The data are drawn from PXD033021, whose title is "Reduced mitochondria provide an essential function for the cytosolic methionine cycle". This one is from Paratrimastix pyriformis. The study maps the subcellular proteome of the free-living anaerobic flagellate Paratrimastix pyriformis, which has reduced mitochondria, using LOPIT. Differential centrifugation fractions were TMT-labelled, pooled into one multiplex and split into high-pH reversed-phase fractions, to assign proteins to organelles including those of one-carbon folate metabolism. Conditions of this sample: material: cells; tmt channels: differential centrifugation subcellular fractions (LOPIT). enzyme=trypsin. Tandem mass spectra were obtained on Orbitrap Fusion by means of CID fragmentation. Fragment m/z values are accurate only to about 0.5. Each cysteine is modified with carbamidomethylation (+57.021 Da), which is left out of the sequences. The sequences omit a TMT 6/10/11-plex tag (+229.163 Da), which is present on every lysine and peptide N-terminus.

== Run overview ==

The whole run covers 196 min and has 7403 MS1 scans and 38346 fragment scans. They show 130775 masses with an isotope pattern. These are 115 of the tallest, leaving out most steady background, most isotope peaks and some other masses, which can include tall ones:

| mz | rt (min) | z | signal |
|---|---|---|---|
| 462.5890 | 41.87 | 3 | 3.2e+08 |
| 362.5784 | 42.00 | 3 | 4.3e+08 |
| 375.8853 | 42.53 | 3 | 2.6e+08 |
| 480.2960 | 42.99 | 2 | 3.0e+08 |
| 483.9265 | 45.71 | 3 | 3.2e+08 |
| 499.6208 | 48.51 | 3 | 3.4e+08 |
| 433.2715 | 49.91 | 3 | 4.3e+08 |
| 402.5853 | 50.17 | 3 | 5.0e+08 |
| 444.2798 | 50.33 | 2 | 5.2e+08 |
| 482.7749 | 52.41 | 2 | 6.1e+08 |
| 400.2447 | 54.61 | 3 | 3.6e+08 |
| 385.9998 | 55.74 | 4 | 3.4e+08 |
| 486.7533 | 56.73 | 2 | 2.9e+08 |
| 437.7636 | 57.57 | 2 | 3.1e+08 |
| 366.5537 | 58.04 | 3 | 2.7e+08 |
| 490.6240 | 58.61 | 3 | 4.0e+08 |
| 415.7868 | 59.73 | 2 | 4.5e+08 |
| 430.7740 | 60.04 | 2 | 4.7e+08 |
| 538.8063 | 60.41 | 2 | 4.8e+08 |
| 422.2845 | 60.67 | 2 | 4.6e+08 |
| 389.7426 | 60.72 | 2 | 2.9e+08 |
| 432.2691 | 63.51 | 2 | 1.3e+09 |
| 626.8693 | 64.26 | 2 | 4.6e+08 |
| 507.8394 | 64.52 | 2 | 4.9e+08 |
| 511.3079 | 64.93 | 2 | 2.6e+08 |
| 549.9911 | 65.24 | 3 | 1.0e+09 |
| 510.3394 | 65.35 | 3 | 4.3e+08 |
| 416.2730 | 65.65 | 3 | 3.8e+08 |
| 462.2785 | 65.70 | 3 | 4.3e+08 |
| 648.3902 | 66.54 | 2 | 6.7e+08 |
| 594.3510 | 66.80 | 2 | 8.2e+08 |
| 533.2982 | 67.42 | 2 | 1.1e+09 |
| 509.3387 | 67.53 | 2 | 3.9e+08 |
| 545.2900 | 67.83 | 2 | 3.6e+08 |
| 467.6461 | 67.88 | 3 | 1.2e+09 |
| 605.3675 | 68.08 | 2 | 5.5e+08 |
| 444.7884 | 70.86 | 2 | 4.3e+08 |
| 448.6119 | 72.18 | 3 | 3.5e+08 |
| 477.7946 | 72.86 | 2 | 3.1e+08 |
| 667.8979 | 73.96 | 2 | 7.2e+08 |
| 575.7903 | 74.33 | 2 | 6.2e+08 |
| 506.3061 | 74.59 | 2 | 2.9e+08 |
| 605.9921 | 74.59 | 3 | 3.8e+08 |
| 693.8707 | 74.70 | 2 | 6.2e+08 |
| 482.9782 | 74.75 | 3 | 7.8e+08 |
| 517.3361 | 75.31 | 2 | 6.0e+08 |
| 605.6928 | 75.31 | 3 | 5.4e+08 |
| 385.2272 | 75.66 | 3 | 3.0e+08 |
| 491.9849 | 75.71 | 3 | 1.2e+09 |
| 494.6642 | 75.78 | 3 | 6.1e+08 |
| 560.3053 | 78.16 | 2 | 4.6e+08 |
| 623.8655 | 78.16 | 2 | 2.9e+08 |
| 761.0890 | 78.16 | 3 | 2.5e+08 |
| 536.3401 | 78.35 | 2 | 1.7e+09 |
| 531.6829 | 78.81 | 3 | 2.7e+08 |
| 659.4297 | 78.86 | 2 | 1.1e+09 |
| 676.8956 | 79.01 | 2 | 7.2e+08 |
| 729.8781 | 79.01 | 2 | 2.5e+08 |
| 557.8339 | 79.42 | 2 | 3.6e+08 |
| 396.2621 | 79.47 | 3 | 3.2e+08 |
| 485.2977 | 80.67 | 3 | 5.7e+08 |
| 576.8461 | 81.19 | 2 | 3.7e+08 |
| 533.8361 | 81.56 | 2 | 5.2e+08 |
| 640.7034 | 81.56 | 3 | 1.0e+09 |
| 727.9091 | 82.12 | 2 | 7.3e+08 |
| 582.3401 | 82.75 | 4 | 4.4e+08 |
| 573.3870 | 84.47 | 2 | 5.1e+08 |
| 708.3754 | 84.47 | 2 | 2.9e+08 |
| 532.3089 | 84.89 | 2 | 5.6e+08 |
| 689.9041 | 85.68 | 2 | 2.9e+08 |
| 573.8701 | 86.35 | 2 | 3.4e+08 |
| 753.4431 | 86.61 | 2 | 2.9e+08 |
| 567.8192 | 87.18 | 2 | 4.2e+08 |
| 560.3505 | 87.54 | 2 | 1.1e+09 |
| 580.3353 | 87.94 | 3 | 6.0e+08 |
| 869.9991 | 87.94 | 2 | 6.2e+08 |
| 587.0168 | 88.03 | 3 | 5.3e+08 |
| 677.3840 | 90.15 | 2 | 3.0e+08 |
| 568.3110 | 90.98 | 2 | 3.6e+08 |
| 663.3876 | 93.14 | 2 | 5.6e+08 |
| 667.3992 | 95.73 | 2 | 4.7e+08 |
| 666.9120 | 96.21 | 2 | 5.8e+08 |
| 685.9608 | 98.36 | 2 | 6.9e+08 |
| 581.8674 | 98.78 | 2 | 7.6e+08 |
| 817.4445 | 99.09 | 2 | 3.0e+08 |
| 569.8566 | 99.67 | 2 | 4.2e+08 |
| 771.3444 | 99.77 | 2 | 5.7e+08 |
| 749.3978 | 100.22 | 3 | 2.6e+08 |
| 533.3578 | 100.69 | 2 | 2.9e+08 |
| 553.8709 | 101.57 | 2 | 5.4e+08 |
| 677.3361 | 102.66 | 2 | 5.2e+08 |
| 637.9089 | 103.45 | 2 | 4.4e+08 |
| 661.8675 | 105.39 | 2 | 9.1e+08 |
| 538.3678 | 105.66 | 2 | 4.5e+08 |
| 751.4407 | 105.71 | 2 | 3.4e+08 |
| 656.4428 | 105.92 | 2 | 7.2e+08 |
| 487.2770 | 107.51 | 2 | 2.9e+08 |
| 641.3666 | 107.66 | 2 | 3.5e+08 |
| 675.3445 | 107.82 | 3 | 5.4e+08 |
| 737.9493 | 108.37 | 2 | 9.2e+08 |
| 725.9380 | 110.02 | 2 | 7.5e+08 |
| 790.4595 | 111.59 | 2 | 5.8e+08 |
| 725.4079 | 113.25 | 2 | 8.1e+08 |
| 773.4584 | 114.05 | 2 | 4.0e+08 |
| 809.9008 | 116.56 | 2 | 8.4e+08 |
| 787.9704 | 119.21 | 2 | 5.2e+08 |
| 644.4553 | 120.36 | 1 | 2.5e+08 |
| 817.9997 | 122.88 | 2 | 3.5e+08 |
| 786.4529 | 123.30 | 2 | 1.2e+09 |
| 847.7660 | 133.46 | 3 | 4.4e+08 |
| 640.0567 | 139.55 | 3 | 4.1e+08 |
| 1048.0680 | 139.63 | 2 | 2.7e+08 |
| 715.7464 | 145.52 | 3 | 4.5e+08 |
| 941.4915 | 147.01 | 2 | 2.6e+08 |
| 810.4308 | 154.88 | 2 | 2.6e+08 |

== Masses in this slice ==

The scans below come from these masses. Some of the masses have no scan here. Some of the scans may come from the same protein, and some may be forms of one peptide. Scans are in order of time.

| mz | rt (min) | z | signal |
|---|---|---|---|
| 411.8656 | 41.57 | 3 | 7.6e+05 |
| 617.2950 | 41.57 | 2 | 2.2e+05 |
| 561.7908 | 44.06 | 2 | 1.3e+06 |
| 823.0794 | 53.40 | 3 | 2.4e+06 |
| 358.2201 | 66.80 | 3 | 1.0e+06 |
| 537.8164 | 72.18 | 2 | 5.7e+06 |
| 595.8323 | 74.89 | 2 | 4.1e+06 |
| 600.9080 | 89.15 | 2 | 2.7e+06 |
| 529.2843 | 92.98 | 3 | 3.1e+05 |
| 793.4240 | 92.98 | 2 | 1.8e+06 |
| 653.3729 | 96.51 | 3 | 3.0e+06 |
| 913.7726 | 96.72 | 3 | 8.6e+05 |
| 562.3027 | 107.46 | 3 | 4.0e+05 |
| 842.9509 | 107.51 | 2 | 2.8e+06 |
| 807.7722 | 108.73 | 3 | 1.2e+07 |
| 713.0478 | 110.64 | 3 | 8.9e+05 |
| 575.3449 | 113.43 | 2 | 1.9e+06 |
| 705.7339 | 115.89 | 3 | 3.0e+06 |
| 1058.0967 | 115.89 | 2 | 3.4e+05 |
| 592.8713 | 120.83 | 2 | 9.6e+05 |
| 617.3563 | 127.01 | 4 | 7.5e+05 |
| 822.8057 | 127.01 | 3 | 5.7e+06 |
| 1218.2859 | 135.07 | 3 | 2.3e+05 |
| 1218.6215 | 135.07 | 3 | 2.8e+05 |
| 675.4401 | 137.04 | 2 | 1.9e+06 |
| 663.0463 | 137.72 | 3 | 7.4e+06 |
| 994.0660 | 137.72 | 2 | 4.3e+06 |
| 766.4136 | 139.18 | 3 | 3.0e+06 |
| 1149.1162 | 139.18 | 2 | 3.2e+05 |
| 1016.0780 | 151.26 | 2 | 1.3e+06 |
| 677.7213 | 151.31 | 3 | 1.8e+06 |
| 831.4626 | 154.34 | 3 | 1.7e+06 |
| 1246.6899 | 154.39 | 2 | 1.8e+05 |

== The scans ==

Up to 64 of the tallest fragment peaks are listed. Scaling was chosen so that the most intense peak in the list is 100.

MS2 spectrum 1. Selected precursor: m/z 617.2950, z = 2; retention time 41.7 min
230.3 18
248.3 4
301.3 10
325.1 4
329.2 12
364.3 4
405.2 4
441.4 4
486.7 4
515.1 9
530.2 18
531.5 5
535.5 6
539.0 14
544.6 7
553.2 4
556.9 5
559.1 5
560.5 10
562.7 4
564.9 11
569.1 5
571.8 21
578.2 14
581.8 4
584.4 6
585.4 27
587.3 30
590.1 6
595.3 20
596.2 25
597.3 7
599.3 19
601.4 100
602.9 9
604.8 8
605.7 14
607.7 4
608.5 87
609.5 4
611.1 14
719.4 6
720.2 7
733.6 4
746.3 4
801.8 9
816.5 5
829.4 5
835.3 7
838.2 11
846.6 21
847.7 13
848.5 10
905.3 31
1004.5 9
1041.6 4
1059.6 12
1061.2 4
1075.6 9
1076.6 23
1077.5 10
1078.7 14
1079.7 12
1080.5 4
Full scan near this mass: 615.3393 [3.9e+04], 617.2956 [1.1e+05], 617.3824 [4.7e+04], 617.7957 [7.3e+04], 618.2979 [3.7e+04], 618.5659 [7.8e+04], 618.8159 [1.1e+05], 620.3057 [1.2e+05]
Interpreted peaks: a1 (301.3), b1 (329.2), b2 (515.1), y4 (559.1), parent-H2O^2+ (608.5), y5 (719.4), b4 (835.3), y6 (905.3), b6-H2O (1041.6), b6 (1059.6)
Top candidate: VWCCHSR (prob. 0.95)

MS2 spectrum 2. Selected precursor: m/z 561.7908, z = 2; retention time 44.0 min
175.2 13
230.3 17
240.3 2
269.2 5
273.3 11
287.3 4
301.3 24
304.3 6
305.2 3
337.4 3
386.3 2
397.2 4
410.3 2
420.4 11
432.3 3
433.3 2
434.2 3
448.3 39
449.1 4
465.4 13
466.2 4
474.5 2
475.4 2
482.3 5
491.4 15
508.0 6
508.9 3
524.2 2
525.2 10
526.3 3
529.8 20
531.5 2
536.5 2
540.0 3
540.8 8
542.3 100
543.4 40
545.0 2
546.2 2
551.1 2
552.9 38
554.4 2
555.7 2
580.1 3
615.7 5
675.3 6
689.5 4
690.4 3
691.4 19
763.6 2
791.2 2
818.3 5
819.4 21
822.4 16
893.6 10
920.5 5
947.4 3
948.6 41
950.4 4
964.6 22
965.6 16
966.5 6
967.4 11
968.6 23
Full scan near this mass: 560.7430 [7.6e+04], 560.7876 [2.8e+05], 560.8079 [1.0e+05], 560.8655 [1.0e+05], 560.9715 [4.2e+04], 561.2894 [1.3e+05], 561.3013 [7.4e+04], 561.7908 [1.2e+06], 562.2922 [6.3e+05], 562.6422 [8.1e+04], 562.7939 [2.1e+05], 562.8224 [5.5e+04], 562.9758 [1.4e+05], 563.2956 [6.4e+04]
Interpreted peaks: y1 (175.2), a1 (273.3), b1 (301.3), y2 (304.3), a2 (420.4), y3 (432.3), b2 (448.3), y4-H2O (542.3), y4-H2O M+1 (543.4), parent-H2O^2+ (552.9), y5 (675.3), b4 (691.4), b5 (819.4), y6 (822.4), a6 (920.5), b6 (948.6)
Top candidate: AFDQQER (prob. 0.55)

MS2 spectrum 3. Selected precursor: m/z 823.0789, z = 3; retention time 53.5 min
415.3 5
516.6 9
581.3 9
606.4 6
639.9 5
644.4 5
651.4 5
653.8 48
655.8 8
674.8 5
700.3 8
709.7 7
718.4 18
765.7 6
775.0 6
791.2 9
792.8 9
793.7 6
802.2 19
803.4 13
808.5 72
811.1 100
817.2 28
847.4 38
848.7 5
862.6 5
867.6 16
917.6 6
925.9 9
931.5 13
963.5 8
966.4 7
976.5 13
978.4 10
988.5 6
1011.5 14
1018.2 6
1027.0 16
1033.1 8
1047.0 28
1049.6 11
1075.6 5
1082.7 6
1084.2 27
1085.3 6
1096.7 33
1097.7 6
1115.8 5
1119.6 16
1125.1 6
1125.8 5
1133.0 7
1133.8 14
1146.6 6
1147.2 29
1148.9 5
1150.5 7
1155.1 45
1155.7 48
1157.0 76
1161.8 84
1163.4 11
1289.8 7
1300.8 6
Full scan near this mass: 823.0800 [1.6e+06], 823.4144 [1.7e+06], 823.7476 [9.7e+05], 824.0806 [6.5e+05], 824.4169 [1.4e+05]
Interpreted peaks: b2 (415.3), y10^2+ (581.3), y5 (606.4), b10^2+ (653.8), b5 (718.4), y14^2+ (811.1), parent-H2O^3+ (817.2), b6 (847.4), y7 (862.6), b14^2+ (867.6), y16^2+ (925.9), b15^2+ (931.5), y8 (963.5), y17^2+ (976.5), b7 (978.4), b16^2+ (1011.5), y18^2+ (1027.0), b17^2+ (1047.0), b8 (1049.6), y19^2+ (1084.2), b18^2+ (1096.7), b19^2+ (1147.2), b9 (1150.5), y10 (1161.8)
Top candidate: ANTTTEMATRPTTQQCAVTR (prob. 0.99)

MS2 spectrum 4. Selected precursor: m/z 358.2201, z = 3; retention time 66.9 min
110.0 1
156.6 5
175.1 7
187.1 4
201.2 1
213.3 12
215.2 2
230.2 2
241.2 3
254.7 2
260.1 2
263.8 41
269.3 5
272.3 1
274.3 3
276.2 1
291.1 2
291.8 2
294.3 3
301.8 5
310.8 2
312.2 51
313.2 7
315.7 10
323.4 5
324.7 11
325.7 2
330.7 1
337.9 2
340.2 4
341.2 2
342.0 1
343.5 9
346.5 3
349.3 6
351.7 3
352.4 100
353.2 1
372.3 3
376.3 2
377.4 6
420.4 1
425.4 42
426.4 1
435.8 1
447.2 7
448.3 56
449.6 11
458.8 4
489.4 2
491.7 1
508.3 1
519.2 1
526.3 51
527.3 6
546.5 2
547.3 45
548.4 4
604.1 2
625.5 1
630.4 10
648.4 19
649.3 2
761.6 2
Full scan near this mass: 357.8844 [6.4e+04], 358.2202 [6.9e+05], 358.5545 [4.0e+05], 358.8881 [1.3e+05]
Interpreted peaks: y2^2+ (156.6), y1 (175.1), y3^2+ (213.3), y4^2+ (263.8), y2-H2O (294.3), y2 (312.2), b4-H2O^2+ (315.7), b4^2+ (324.7), parent-H2O^3+ (352.4), b5-H2O^2+ (372.3), b1 (377.4), y3 (425.4), y3 M+1 (426.4), b2 (448.3), b6^2+ (449.6), y4 (526.3), y4 M+1 (527.3), b3 (547.3), b3 M+1 (548.4), b4-H2O (630.4), b4 (648.4), b4 M+1 (649.3), b5 (761.6)
Top candidate: FAVTLHR (prob. 0.99)

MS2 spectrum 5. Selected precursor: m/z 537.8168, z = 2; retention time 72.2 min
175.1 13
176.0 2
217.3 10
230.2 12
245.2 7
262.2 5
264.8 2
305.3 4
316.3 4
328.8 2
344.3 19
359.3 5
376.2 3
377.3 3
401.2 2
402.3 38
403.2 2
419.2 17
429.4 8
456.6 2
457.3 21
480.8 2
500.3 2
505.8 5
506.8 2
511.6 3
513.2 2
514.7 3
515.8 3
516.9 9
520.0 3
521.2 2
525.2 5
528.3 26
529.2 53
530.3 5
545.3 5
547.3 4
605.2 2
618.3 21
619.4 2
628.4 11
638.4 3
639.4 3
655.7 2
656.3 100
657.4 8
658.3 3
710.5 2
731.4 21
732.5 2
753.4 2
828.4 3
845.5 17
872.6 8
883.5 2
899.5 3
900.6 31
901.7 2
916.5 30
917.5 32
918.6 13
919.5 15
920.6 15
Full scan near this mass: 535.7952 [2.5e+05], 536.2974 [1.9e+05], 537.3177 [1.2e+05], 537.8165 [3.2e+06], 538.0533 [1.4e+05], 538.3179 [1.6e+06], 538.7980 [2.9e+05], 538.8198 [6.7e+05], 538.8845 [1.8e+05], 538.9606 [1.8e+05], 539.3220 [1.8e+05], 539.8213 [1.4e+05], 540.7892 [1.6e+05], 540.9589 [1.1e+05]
Interpreted peaks: y1 (175.1), y2-NH3 (305.3), a1 (316.3), b1 (344.3), y3-NH3 (402.3), y3-NH3 M+1 (403.2), y3 (419.2), a2 (429.4), b2 (457.3), a3 (500.3), b3 (528.3), y4 (547.3), y5 (618.3), y5 M+1 (619.4), a4 (628.4), b4-H2O (638.4), b4 (656.3), b4 M+1 (657.4), y6 (731.4), y6 M+1 (732.5), b5 (753.4), b6-NH3 (883.5), b6 (900.6), b6 M+1 (901.7)
Top candidate: NLAQPFR (prob. 0.99)

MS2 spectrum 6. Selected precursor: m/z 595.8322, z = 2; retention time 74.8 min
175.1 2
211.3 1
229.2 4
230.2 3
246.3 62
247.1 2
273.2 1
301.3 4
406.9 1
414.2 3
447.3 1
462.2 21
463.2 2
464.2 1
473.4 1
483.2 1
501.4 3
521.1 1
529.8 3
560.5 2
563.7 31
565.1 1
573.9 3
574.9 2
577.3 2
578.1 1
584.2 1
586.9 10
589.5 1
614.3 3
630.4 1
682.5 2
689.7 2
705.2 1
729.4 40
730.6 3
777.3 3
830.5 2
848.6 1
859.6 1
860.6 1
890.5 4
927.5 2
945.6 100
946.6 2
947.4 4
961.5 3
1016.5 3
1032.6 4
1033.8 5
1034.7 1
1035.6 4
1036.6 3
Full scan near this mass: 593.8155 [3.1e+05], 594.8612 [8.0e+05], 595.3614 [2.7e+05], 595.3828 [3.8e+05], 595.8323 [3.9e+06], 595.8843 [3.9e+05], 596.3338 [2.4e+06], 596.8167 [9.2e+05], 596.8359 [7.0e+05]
Interpreted peaks: y1 (175.1), y2-NH3 (229.2), y2 (246.3), b1 (301.3), b2 (414.2), y4 (462.2), y4 M+1 (463.2), b3 (501.4), parent-H2O^2+ (586.9), b4 (614.3), b5 (729.4), b5 M+1 (730.6), y7 (777.3), b6 (830.5), y8 (890.5), b7 (945.6), b7 M+1 (946.6), b8 (1016.5)
Top candidate: ALSLDTDAR (prob. 0.99)

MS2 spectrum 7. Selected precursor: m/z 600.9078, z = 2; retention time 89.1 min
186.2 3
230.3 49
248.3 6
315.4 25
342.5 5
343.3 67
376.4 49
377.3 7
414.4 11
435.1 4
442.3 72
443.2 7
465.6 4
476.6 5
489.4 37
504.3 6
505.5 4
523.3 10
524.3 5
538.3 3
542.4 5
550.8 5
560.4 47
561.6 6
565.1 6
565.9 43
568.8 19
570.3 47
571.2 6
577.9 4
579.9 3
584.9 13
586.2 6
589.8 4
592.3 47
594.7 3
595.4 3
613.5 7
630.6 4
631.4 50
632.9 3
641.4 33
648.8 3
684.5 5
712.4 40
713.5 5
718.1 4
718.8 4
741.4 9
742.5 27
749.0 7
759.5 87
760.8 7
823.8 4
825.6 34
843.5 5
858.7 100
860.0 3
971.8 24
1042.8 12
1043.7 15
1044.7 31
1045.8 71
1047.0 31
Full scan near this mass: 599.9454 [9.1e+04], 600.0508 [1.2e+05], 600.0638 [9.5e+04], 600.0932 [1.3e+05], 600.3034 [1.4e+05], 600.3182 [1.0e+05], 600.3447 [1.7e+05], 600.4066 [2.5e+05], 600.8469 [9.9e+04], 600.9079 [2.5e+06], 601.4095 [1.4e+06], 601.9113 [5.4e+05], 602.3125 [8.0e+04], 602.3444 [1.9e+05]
Interpreted peaks: a1 (315.4), b1 (343.3), y1 (376.4), y1 M+1 (377.3), a2 (414.4), b2 (442.3), b2 M+1 (443.2), y2 (489.4), y3 (560.4), y3 M+1 (561.6), b3 (570.3), b3 M+1 (571.2), parent-H2O^2+ (592.3), y4 (631.4), b4 (641.4), a5 (684.5), b5 (712.4), b5 M+1 (713.5), y5-H2O (741.4), y5-NH3 (742.5), y5 (759.5), b6 (825.6), y6 (858.7)
Top candidate: LVQAALK (prob. 0.99)

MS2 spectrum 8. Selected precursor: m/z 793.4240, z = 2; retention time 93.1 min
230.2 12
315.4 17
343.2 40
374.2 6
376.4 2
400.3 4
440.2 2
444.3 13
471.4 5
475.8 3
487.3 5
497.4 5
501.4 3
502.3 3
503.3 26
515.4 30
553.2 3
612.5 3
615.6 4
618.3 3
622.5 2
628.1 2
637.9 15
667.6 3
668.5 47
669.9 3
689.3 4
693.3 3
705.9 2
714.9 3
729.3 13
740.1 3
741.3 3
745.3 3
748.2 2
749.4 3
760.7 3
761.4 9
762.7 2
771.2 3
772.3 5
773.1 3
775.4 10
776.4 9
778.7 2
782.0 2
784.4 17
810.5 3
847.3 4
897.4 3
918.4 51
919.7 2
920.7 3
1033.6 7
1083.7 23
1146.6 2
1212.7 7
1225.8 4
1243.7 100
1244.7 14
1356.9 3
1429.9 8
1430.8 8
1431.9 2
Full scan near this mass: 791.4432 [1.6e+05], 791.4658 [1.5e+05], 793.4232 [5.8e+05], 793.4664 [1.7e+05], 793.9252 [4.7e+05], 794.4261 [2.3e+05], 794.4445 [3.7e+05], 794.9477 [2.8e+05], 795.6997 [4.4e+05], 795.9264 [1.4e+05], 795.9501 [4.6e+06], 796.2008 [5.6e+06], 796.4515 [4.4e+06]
Interpreted peaks: a1 (315.4), b1 (343.2), y4 (374.2), b2 (440.2), y5 (503.3), y6 (618.3), y13^2+ (622.5), b4 (668.5), y7 (689.3), y8 (776.4), parent-H2O^2+ (784.4), b6 (810.5), y10 (918.4), y11 (1033.6), b9 (1083.7), y12 (1146.6), b10 (1212.7), y13 (1243.7), y13 M+1 (1244.7)
Top candidate: LPLDAASADEAAGR (prob. 0.99)

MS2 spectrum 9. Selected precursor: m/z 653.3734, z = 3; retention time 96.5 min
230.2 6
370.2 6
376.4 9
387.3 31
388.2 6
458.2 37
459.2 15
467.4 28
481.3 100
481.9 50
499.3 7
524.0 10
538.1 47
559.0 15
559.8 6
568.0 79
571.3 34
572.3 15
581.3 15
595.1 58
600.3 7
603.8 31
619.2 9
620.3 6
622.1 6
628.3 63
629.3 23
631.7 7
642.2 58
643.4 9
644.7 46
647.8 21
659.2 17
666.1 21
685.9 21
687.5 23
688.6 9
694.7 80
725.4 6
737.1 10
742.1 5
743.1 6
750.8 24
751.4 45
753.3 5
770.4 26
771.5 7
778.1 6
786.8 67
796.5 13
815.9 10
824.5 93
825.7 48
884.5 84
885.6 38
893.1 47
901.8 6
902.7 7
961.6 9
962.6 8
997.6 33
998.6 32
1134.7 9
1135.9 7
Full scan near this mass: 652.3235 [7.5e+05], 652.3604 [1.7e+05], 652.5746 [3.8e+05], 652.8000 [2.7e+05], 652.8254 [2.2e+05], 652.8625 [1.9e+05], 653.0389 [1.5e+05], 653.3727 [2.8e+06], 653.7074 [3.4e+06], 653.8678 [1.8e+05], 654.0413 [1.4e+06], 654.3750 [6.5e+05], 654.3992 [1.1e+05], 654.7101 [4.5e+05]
Interpreted peaks: y3-NH3 (370.2), y3 (387.3), y3 M+1 (388.2), y4 (458.2), y4 M+1 (459.2), b7^2+ or b3-H2O (481.3), b8^2+ (538.1), y10-H2O^2+ (559.0), y10^2+ (568.0), y5 (571.3), y5 M+1 (572.3), b9^2+ (595.1), a4 (600.3), b4 (628.3), b4 M+1 (629.3), y6 (642.2), parent-H2O^3+ (647.8), b10^2+ (659.2), y12^2+ (666.1), b11^2+ (694.7), b5 (725.4), b12-H2O^2+ (742.1), b12^2+ (751.4), y7-NH3 (753.3), y7 (770.4), y7 M+1 (771.5), y14^2+ or b13^2+ (786.8), a6 (796.5), y15^2+ (815.9), b6 (824.5), b6 M+1 (825.7), y8 (884.5), y8 M+1 (885.6), b7 (961.6), y9 (997.6), y10 (1134.7), y10 M+1 (1135.9)
Top candidate: VGLEPVHLNQALAPDR (prob. 0.99)

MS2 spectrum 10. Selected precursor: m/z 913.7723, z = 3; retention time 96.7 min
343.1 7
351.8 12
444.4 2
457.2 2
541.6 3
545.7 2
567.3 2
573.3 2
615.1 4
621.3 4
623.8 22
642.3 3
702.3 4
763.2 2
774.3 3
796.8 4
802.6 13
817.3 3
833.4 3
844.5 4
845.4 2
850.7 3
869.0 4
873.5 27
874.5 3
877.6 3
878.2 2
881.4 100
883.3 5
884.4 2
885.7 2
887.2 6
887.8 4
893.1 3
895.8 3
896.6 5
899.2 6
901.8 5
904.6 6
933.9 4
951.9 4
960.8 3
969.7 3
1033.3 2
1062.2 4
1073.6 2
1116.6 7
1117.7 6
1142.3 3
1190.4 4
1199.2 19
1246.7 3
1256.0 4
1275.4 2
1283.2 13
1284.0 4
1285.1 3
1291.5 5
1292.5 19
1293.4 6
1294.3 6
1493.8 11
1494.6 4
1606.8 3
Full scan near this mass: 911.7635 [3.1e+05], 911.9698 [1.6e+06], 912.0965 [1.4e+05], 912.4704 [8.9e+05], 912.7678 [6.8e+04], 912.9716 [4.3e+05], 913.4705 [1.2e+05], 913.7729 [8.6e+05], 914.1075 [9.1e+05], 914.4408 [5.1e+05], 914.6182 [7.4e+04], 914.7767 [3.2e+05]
Interpreted peaks: y5^2+ (351.8), y3 (444.4), y4 (573.3), y10^2+ (623.8), b5 (802.6), b6 (873.5), b6 M+1 (874.5), y14^2+ (885.7), y7 (904.6), y15^2+ (933.9), y16^2+ (969.7), y18^2+ (1062.2), y9-NH3 (1116.6), y19^2+ (1142.3), y20^2+ (1199.2), y10 (1246.7), b20^2+ (1283.2), b11 (1493.8), b11 M+1 (1494.6), b12 (1606.8)
Top candidate: INCGQAPFTCDLTQSDEELRR (prob. 0.99)

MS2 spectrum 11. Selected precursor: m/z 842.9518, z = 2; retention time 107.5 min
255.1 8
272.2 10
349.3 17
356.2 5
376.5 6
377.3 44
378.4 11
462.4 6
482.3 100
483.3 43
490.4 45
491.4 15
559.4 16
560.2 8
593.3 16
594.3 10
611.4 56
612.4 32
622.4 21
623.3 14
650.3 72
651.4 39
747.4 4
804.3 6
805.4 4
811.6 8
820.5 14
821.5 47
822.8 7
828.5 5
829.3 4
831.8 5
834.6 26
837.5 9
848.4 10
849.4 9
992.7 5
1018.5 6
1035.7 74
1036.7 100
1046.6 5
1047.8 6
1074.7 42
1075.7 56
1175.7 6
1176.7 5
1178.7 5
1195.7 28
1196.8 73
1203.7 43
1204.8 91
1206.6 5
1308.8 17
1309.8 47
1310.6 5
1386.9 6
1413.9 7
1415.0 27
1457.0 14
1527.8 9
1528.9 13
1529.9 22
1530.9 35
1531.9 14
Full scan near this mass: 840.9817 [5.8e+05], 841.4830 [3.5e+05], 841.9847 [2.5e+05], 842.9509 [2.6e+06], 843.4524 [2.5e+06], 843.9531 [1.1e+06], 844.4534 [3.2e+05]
Interpreted peaks: y2-NH3 (255.1), y2 (272.2), a1 (349.3), b1 (377.3), b1 M+1 (378.4), a2 (462.4), y4 (482.3), y4 M+1 (483.3), b2 (490.4), b2 M+1 (491.4), y5 (611.4), a3 (622.4), b3 (650.3), b3 M+1 (651.4), b4 (747.4), a5 or y7-NH3 (820.5), y7 (837.5), b5 (848.4), y9-NH3 (1018.5), y9 (1035.7), a7 (1046.6), b7 (1074.7), a8 (1175.7), y10-NH3 (1178.7), y10 (1195.7), b8 (1203.7), y11 (1308.8), b10 (1413.9)
Top candidate: FLCPTPEEPIPR (prob. 0.99)

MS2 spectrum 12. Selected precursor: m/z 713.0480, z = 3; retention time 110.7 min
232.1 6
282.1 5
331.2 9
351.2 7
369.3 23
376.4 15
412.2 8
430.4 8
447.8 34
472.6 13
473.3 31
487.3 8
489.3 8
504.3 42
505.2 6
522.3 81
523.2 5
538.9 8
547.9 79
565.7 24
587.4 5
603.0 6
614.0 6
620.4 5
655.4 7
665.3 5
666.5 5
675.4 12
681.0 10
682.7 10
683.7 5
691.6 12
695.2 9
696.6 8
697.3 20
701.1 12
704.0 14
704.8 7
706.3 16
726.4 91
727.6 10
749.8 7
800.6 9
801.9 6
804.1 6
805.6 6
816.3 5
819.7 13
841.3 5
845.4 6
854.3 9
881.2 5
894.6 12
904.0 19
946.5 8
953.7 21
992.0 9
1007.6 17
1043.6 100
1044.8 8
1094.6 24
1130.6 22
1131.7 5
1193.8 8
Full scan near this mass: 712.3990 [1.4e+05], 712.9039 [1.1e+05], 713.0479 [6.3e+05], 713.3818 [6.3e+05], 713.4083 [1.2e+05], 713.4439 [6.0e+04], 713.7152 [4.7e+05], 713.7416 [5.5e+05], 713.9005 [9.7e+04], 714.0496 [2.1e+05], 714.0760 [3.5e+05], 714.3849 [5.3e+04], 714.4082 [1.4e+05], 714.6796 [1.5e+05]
Interpreted peaks: y2 (232.1), y3 (331.2), y4 (430.4), b8^2+ (447.8), b3 (487.3), b9^2+ (504.3), y10^2+ (522.3), b10-H2O^2+ (538.9), b10^2+ (547.9), y11^2+ (565.7), b11-H2O^2+ (587.4), b5 (655.4), b13^2+ (682.7), y14^2+ (706.3), b6 (726.4), b6 M+1 (727.6), b7-H2O (805.6), b8 (894.6), b17^2+ (904.0), y9 (946.5), b18^2+ (953.7), b9 (1007.6), y10 (1043.6), b10 (1094.6), y11 (1130.6), y11 M+1 (1131.7)
Top candidate: AADPAAPALSPN[Deamidated]GCALVVGR (prob. 0.90)

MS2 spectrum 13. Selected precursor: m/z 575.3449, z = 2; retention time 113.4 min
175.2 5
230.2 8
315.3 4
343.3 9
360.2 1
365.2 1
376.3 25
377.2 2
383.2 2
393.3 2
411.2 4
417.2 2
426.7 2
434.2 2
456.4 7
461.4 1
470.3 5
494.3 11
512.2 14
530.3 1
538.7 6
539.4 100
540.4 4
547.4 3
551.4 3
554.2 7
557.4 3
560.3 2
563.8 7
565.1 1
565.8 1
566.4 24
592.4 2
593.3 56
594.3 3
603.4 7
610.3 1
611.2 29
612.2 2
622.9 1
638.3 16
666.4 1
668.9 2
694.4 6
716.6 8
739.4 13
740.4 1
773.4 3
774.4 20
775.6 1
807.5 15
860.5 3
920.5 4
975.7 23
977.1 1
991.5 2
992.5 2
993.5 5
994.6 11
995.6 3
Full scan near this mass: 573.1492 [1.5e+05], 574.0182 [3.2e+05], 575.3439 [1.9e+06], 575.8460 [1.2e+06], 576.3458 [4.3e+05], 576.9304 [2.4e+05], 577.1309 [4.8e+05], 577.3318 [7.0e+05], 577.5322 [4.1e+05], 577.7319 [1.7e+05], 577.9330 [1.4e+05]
Interpreted peaks: y1 (175.2), a1 (315.3), b1 (343.3), y4-NH3 (417.2), y4 (434.2), b2 (456.4), y5 (547.4), parent-H2O^2+ (566.4), b3 (603.4), y6 (694.4), b4 (716.6), y7 (807.5), b6 (860.5), b7 (975.7)
Top candidate: ILFLGSDR (prob. 0.99)

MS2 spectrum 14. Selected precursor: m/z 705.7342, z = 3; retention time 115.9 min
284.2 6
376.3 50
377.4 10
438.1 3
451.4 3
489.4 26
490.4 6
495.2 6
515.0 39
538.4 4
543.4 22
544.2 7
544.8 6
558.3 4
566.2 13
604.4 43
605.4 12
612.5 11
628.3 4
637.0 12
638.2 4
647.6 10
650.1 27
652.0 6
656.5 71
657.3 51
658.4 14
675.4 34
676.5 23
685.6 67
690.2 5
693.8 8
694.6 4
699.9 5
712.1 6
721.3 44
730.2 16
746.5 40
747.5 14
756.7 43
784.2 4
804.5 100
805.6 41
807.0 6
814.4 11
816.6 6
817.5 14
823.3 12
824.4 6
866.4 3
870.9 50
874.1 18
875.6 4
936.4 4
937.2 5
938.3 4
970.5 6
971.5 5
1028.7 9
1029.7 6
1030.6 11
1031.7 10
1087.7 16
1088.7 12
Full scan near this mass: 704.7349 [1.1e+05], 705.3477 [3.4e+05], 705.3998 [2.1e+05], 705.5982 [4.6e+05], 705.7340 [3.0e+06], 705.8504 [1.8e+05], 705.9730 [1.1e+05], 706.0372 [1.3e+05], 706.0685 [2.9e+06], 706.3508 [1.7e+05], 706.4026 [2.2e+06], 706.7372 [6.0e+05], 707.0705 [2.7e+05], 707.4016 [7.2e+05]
Interpreted peaks: y1 (376.3), y1 M+1 (377.4), y2 (489.4), y2 M+1 (490.4), y9^2+ (515.0), y10^2+ (543.4), b4 (558.3), y3 (604.4), y3 M+1 (605.4), b11-H2O^2+ (612.5), b12^2+ (650.1), y12^2+ (656.5), y4 (675.4), b13^2+ (685.6), b14^2+ (721.3), y13^2+ (730.2), y5 (746.5), y5 M+1 (747.5), b15^2+ (756.7), b6 (804.5), b6 M+1 (805.6), b16^2+ (814.4), y6 (817.5), b17^2+ (870.9), y9 (1028.7), y9 M+1 (1029.7), b8 (1030.6), b9 (1087.7), b9 M+1 (1088.7)
Top candidate: AVSAVFPEGPGGAAADLK (prob. 0.99)

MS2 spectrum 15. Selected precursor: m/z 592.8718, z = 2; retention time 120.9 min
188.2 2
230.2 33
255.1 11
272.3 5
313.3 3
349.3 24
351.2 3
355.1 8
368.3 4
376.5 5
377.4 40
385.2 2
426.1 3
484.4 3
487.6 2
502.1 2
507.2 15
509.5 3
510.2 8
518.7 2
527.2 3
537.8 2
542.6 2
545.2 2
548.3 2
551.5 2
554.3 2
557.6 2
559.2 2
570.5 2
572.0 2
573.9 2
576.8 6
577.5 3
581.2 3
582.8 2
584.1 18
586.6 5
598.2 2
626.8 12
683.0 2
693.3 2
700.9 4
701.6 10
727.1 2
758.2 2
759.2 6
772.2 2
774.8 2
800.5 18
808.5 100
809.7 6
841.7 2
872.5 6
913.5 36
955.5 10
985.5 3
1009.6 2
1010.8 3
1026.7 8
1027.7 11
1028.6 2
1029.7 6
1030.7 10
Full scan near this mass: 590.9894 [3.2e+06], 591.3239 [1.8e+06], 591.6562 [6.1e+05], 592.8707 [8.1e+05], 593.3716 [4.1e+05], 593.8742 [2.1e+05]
Interpreted peaks: y2-NH3 (255.1), y2 (272.3), a1 (349.3), y3-NH3 (368.3), b1 (377.4), y3 (385.2), y4 (484.4), parent-H2O^2+ (584.1), b4 (701.6), b5 (800.5), y7 (808.5), b6 (913.5), b7 (1010.8)
Top candidate: FPLNVLPR (prob. 0.99)

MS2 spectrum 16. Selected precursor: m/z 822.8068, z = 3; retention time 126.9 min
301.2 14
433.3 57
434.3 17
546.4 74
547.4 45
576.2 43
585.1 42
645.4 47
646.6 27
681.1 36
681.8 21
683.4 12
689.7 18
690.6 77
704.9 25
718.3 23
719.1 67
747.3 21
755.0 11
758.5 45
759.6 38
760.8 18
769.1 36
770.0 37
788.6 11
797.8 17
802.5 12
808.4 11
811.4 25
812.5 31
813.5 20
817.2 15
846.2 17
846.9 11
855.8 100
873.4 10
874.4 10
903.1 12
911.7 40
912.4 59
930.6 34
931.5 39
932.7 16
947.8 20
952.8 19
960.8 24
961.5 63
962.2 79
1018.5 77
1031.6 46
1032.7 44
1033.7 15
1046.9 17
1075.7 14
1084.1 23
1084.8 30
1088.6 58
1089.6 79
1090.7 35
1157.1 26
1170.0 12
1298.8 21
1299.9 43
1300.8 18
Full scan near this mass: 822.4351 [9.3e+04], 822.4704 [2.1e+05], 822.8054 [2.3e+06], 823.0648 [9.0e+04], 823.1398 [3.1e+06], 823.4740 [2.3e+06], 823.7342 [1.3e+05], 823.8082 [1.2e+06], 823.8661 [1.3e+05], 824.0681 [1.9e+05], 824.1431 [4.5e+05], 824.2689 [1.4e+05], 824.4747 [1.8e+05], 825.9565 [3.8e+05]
Interpreted peaks: b1 (301.2), y2 (433.3), y2 M+1 (434.3), y3 (546.4), y9^2+ (585.1), y4 (645.4), b5 (683.4), b11^2+ (718.3), y5 (758.5), b12^2+ (769.1), b13-H2O^2+ (788.6), b13^2+ (797.8), b6 (812.5), b6 M+1 (813.5), y6 (873.4), b15^2+ (911.7), y7 (930.6), b16^2+ (961.5), y8 (1031.6), b8 (1088.6), b10 (1298.8)
Top candidate: APATIEFEPLHTGDLVIGK (prob. 0.99)

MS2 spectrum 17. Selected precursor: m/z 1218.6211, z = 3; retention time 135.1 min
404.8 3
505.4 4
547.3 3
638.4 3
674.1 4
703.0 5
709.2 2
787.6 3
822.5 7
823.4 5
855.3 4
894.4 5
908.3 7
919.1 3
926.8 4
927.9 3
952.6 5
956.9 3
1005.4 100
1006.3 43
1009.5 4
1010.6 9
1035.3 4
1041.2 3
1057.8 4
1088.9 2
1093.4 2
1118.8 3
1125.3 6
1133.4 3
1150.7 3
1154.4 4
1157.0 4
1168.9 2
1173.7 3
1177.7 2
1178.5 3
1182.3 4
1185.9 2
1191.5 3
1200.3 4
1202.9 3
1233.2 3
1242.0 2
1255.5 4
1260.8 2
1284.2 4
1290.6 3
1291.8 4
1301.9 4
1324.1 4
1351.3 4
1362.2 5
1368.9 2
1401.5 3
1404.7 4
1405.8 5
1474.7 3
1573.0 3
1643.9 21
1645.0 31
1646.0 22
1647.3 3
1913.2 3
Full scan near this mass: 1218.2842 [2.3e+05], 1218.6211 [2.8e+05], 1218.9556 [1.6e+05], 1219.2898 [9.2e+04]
Interpreted peaks: y5 (638.4), b6 (894.4), y9 (952.6), y17^2+ (956.9), y18^2+ (1005.4), b7 (1009.5), y19^2+ (1041.2), y21^2+ (1125.3), b9 (1177.7), y23^2+ (1182.3), y11-H2O (1191.5), b10 (1290.6), b24^2+ (1351.3), b12 (1404.7), b14 (1573.0), b15 (1643.9)
Top candidate: YQNASTDPALGGPAAPPPPWLIQQ[Deamidated]GADAYTAQR as its M+1 isotope (prob. 0.40) / YQNASTDPALGGPAAPPPPWLIQ[Deamidated]QGADAYTAQR as its M+1 isotope (prob. 0.30) / YQNASTDPALGGPAAPPPPWLIQQGADAYTAQR as its M+2 isotope (prob. 0.20)

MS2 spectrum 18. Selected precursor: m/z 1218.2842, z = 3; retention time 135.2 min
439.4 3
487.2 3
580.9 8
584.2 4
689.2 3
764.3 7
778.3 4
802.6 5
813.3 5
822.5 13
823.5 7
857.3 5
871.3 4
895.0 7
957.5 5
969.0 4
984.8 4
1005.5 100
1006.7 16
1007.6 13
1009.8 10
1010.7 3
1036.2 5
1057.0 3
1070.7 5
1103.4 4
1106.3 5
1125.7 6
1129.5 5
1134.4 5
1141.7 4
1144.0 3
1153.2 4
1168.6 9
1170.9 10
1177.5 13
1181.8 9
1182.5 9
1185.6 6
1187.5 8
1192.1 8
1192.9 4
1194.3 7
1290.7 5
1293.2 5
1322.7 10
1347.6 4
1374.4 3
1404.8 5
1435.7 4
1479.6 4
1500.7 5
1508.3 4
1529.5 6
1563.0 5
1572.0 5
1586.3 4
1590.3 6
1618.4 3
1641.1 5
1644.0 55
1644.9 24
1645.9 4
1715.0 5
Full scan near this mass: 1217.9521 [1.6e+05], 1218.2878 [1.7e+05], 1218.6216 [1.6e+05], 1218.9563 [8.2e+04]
Interpreted peaks: b15^2+ (822.5), y18^2+ (1005.5), b9 (1177.5), y23^2+ (1182.5), b10 (1290.7), y12 (1322.7), b11 (1347.6), b12 (1404.8), y13 (1435.7), b15 (1644.0), b15 M+1 (1644.9)
Top candidate: YQNASTDPALGGPAAPPPPWLIQQ[Deamidated]GADAYTAQR (prob. 0.40) / YQNASTDPALGGPAAPPPPWLIQ[Deamidated]QGADAYTAQR (prob. 0.35) / YQNASTDPALGGPAAPPPPWLIQQGADAYTAQ[Deamidated]R (prob. 0.05)

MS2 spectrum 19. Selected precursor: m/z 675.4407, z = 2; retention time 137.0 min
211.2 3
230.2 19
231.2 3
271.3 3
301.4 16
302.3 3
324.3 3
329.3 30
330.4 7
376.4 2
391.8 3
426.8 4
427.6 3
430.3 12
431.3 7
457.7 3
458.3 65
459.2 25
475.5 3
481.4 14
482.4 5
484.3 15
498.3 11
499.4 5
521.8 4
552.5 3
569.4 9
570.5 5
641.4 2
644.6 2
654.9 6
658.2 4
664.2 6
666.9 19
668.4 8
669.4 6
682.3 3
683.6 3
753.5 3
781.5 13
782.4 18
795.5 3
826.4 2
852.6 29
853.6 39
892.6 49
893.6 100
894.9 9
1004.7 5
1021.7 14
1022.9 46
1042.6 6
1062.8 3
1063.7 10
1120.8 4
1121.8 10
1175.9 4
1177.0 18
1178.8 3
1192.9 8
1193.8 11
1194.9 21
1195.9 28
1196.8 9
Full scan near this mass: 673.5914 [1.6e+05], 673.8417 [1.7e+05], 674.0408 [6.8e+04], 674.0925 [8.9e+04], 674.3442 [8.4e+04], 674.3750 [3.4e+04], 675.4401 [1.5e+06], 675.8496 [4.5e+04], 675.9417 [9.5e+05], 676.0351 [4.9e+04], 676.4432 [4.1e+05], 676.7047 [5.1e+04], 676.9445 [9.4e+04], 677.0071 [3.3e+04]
Interpreted peaks: y2-NH3 (271.3), a1 (301.4), b1 (329.3), a2 (430.3), b2 (458.3), b2 M+1 (459.2), y4-NH3 (481.4), y4-NH3 M+1 (482.4), y4 (498.3), y4 M+1 (499.4), y5 (569.4), b4 (668.4), a5 (753.5), b5 (781.5), y7 (795.5), b6 (852.6), y8 (892.6), y9 (1021.7), b8 (1062.8), b9 (1175.9)
Top candidate: VEPLLAPLLR (prob. 0.99)

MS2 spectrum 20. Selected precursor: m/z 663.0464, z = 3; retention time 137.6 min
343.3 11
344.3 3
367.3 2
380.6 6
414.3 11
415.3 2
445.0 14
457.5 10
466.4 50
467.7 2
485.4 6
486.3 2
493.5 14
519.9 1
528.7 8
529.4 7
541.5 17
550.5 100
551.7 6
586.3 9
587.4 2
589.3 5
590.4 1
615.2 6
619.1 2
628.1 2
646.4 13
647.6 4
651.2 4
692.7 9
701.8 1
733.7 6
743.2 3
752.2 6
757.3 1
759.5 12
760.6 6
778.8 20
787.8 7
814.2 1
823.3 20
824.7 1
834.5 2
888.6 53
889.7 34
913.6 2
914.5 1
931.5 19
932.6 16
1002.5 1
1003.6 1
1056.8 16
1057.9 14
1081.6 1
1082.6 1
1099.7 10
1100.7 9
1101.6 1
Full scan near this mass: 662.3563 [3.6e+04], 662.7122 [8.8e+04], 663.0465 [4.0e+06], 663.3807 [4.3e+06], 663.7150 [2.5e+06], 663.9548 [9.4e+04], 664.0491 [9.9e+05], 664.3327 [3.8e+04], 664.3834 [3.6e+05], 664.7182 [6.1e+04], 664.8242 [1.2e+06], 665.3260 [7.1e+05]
Interpreted peaks: y3 (343.3), y4 (414.3), y4 M+1 (415.3), b6^2+ (445.0), y9-H2O^2+ (457.5), y9^2+ (466.4), y5 (485.4), y5 M+1 (486.3), b7^2+ or y10-NH3^2+ (493.5), b8^2+ (528.7), y11-H2O^2+ (541.5), y11^2+ (550.5), y6 (586.3), y6 M+1 (587.4), b4 (646.4), b4 M+1 (647.6), b11-H2O^2+ (692.7), b12-H2O^2+ (743.2), b12^2+ (752.2), b5 (759.5), b5 M+1 (760.6), b14^2+ (823.3), y8 (834.5), b6 (888.6), b6 M+1 (889.7), y9-H2O (913.6), y9-H2O M+1 (914.5), y9 (931.5), b8 (1056.8), y11 (1099.7), y11 M+1 (1100.7)
Top candidate: VFLGLEPAPTFTAAPAR (prob. 0.99)

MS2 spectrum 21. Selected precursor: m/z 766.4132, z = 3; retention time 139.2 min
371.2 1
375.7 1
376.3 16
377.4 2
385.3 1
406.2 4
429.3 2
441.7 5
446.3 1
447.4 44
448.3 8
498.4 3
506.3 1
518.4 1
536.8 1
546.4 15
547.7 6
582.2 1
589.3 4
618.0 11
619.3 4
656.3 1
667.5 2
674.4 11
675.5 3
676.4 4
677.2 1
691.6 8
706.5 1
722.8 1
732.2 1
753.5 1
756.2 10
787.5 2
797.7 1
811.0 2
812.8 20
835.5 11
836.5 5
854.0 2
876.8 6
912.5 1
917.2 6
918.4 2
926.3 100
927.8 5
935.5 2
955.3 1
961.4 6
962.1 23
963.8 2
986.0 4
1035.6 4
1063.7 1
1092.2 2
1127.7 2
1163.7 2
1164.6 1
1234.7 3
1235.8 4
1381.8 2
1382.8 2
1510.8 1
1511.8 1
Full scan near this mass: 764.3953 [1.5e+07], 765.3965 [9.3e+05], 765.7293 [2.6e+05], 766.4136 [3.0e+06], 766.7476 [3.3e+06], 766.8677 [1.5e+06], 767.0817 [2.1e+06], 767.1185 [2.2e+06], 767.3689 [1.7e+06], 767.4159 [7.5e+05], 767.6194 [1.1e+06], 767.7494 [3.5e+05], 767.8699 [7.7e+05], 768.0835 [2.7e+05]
Interpreted peaks: y1 (376.3), y2 (447.4), y2 M+1 (448.3), y3 (546.4), b9^2+ (618.0), b3 (619.3), y4 (674.4), y4 M+1 (675.5), b10^2+ (691.6), b11^2+ (756.2), b12^2+ (812.8), b5 (835.5), b5 M+1 (836.5), b14^2+ (926.3), b9 (1234.7), b10 (1381.8)
Top candidate: FEISEPCAAFELQVAK (prob. 0.99)

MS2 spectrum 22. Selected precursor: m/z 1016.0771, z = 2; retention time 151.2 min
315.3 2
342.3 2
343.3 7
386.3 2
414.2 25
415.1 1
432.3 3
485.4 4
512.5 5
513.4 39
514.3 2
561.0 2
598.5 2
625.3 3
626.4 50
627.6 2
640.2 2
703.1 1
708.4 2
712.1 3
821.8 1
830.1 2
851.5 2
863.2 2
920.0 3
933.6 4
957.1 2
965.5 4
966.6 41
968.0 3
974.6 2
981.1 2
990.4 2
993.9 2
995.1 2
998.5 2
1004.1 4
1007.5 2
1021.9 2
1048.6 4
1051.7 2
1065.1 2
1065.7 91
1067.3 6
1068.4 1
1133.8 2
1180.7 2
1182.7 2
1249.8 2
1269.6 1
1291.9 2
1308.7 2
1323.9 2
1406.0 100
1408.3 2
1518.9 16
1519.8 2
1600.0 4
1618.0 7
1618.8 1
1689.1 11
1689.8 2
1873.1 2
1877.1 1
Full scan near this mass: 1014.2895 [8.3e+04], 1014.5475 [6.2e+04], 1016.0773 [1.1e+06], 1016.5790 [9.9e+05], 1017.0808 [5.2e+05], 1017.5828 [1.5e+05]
Interpreted peaks: b1 (343.3), a2 (386.3), b2 (414.2), b2 M+1 (415.1), y4 (432.3), b3 (513.4), b3 M+1 (514.3), a4 (598.5), b4 (626.4), b7 (966.6), y9-NH3 (1048.6), y9 (1065.7), y10 (1180.7), y11 (1308.7), b10 (1323.9), y12 (1406.0), y13 (1518.9), y13 M+1 (1519.8), y14 (1618.0), y14 M+1 (1618.8), y15 (1689.1)
Top candidate: IAVIPQDPFLFEGTVR (prob. 0.99)

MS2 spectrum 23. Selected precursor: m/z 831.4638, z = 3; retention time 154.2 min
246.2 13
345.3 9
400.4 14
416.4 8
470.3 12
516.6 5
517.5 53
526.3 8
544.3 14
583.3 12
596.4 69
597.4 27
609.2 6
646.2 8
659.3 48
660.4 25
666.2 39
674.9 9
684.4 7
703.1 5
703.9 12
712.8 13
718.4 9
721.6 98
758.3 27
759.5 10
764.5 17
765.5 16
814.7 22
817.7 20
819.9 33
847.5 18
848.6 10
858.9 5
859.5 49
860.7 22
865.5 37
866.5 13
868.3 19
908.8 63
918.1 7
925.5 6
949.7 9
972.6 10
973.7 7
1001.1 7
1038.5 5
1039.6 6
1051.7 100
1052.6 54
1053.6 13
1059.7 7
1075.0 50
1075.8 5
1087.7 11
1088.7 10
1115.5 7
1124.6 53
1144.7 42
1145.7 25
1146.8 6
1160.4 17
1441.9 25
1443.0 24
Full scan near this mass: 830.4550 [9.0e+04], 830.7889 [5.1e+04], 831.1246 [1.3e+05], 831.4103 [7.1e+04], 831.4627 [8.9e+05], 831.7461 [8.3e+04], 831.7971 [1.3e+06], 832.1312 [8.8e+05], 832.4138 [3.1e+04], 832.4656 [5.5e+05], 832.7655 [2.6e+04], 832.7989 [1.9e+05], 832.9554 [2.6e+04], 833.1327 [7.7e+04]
Interpreted peaks: y2 (246.2), y3 (345.3), b2 (400.4), y4 (416.4), y5 (544.3), b4 (596.4), b4 M+1 (597.4), y6 (659.3), y6 M+1 (660.4), b11-H2O^2+ (666.2), b11^2+ (674.9), b12^2+ (703.9), y14^2+ (721.6), y7 (758.3), y7 M+1 (759.5), b6 (764.5), y15^2+ (814.7), b14^2+ (817.7), b7-H2O (847.5), b7-H2O M+1 (848.6), b15-H2O^2+ (858.9), y8 (859.5), y8 M+1 (860.7), b7 (865.5), b7 M+1 (866.5), b15^2+ (868.3), b16-H2O^2+ (908.8), y9 (972.6), y9 M+1 (973.7), b8 (1051.7), b8 M+1 (1052.6), b19^2+ (1075.0), y10 (1087.7), b20^2+ (1124.6), y11 (1144.7), y11 M+1 (1145.7), y14 (1441.9), y14 M+1 (1443.0)
Top candidate: GIPVPATWPSLGDITVDQAVAR (prob. 0.99)

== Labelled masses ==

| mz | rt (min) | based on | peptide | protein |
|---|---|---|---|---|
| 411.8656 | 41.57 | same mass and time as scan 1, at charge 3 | VWCCHSR | Uncharacterized protein (A0ABQ8UEH8) |
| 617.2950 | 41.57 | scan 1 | VWCCHSR | Uncharacterized protein (A0ABQ8UEH8) |
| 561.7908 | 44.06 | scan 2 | AFDQQER (uncertain) | Multidrug resistance-associated protein (A0ABQ8UQM7), if the peptide is right |
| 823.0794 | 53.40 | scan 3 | ANTTTEMATRPTTQQCAVTR | Multidrug resistance-associated protein (A0ABQ8UQM7) |
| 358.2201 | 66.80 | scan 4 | FAVTLHR | Hect e3 ubiquitin (A0ABQ8UHC6) |
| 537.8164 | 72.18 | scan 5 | NLAQPFR | Uncharacterized protein (A0ABQ8UEH8) |
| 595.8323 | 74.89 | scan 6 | ALSLDTDAR | Multidrug resistance-associated protein (A0ABQ8UQM7) |
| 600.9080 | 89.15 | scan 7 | LVQAALK | Hect e3 ubiquitin (A0ABQ8UHC6) |
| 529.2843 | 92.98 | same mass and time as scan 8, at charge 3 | LPLDAASADEAAGR | Hect e3 ubiquitin (A0ABQ8UHC6) |
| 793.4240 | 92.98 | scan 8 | LPLDAASADEAAGR | Hect e3 ubiquitin (A0ABQ8UHC6) |
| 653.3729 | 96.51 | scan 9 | VGLEPVHLNQALAPDR | Hect e3 ubiquitin (A0ABQ8UHC6) |
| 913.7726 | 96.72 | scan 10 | INCGQAPFTCDLTQSDEELRR | Hect e3 ubiquitin (A0ABQ8UHC6) |
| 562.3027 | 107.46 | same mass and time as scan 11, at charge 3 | FLCPTPEEPIPR | Hect e3 ubiquitin (A0ABQ8UHC6) |
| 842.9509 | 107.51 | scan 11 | FLCPTPEEPIPR | Hect e3 ubiquitin (A0ABQ8UHC6) |
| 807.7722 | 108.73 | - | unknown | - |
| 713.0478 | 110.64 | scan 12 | AADPAAPALSPN[Deamidated]GCALVVGR | Hect e3 ubiquitin (A0ABQ8UHC6) |
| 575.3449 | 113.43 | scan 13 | ILFLGSDR | Hect e3 ubiquitin (A0ABQ8UHC6) |
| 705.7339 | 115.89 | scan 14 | AVSAVFPEGPGGAAADLK | Hect e3 ubiquitin (A0ABQ8UHC6) |
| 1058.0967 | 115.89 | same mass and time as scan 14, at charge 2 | AVSAVFPEGPGGAAADLK | Hect e3 ubiquitin (A0ABQ8UHC6) |
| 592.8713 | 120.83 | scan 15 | FPLNVLPR | Multidrug resistance-associated protein (A0ABQ8UQM7) |
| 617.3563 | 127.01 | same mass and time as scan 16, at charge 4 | APATIEFEPLHTGDLVIGK | phenylalanine--tRNA ligase (A0ABQ8UT16) |
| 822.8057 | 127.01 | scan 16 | APATIEFEPLHTGDLVIGK | phenylalanine--tRNA ligase (A0ABQ8UT16) |
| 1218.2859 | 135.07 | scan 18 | YQNASTDPALGGPAAPPPPWLIQQ[Deamidated]GADAYTAQR (site uncertain) | Hect e3 ubiquitin (A0ABQ8UHC6) |
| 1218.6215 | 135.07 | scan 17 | YQNASTDPALGGPAAPPPPWLIQQ[Deamidated]GADAYTAQR as its M+1 isotope (uncertain) | Hect e3 ubiquitin (A0ABQ8UHC6) |
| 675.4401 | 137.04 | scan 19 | VEPLLAPLLR | Hect e3 ubiquitin (A0ABQ8UHC6) |
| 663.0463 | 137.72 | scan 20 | VFLGLEPAPTFTAAPAR | phenylalanine--tRNA ligase (A0ABQ8UT16) |
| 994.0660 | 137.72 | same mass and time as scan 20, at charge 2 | VFLGLEPAPTFTAAPAR | phenylalanine--tRNA ligase (A0ABQ8UT16) |
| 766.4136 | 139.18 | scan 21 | FEISEPCAAFELQVAK | phenylalanine--tRNA ligase (A0ABQ8UT16) |
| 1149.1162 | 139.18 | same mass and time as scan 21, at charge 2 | FEISEPCAAFELQVAK | phenylalanine--tRNA ligase (A0ABQ8UT16) |
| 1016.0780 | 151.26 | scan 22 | IAVIPQDPFLFEGTVR | Multidrug resistance-associated protein (A0ABQ8UQM7) |
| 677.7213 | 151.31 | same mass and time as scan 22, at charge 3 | IAVIPQDPFLFEGTVR | Multidrug resistance-associated protein (A0ABQ8UQM7) |
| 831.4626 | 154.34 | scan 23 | GIPVPATWPSLGDITVDQAVAR | Multidrug resistance-associated protein (A0ABQ8UQM7) |
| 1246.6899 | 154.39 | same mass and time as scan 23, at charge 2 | GIPVPATWPSLGDITVDQAVAR | Multidrug resistance-associated protein (A0ABQ8UQM7) |

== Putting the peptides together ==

- Scans 1 and 5: 2 peptides of Uncharacterized protein (PAPYR_6715, A0ABQ8UEH8). These scans cover residues 158-164 and 184-190 of its 348 residues.
- Scans 3, 6, 15, 22 and 23: 5 peptides of Multidrug resistance-associated protein (PAPYR_4396, A0ABQ8UQM7). These scans cover residues 166-174, 352-359, 469-488, 1208-1229 and 1298-1313 of its 1485 residues. Scan 2 may belong here too.
- Scans 4, 7, 8, 9, 10, 11, 12, 13, 14, 17, 18 and 19: 11 peptides of Hect e3 ubiquitin (PAPYR_5611, A0ABQ8UHC6). These scans cover residues 404-413, 688-701, 791-802, 986-1005, 1079-1096, 1475-1481, 1542-1564, 2019-2026, 2113-2133 and 2774-2806 of its 3787 residues.
- Scans 16, 20 and 21: 3 peptides of phenylalanine--tRNA ligase (PAPYR_881, A0ABQ8UT16). These scans cover residues 70-86, 158-176 and 586-601 of its 610 residues.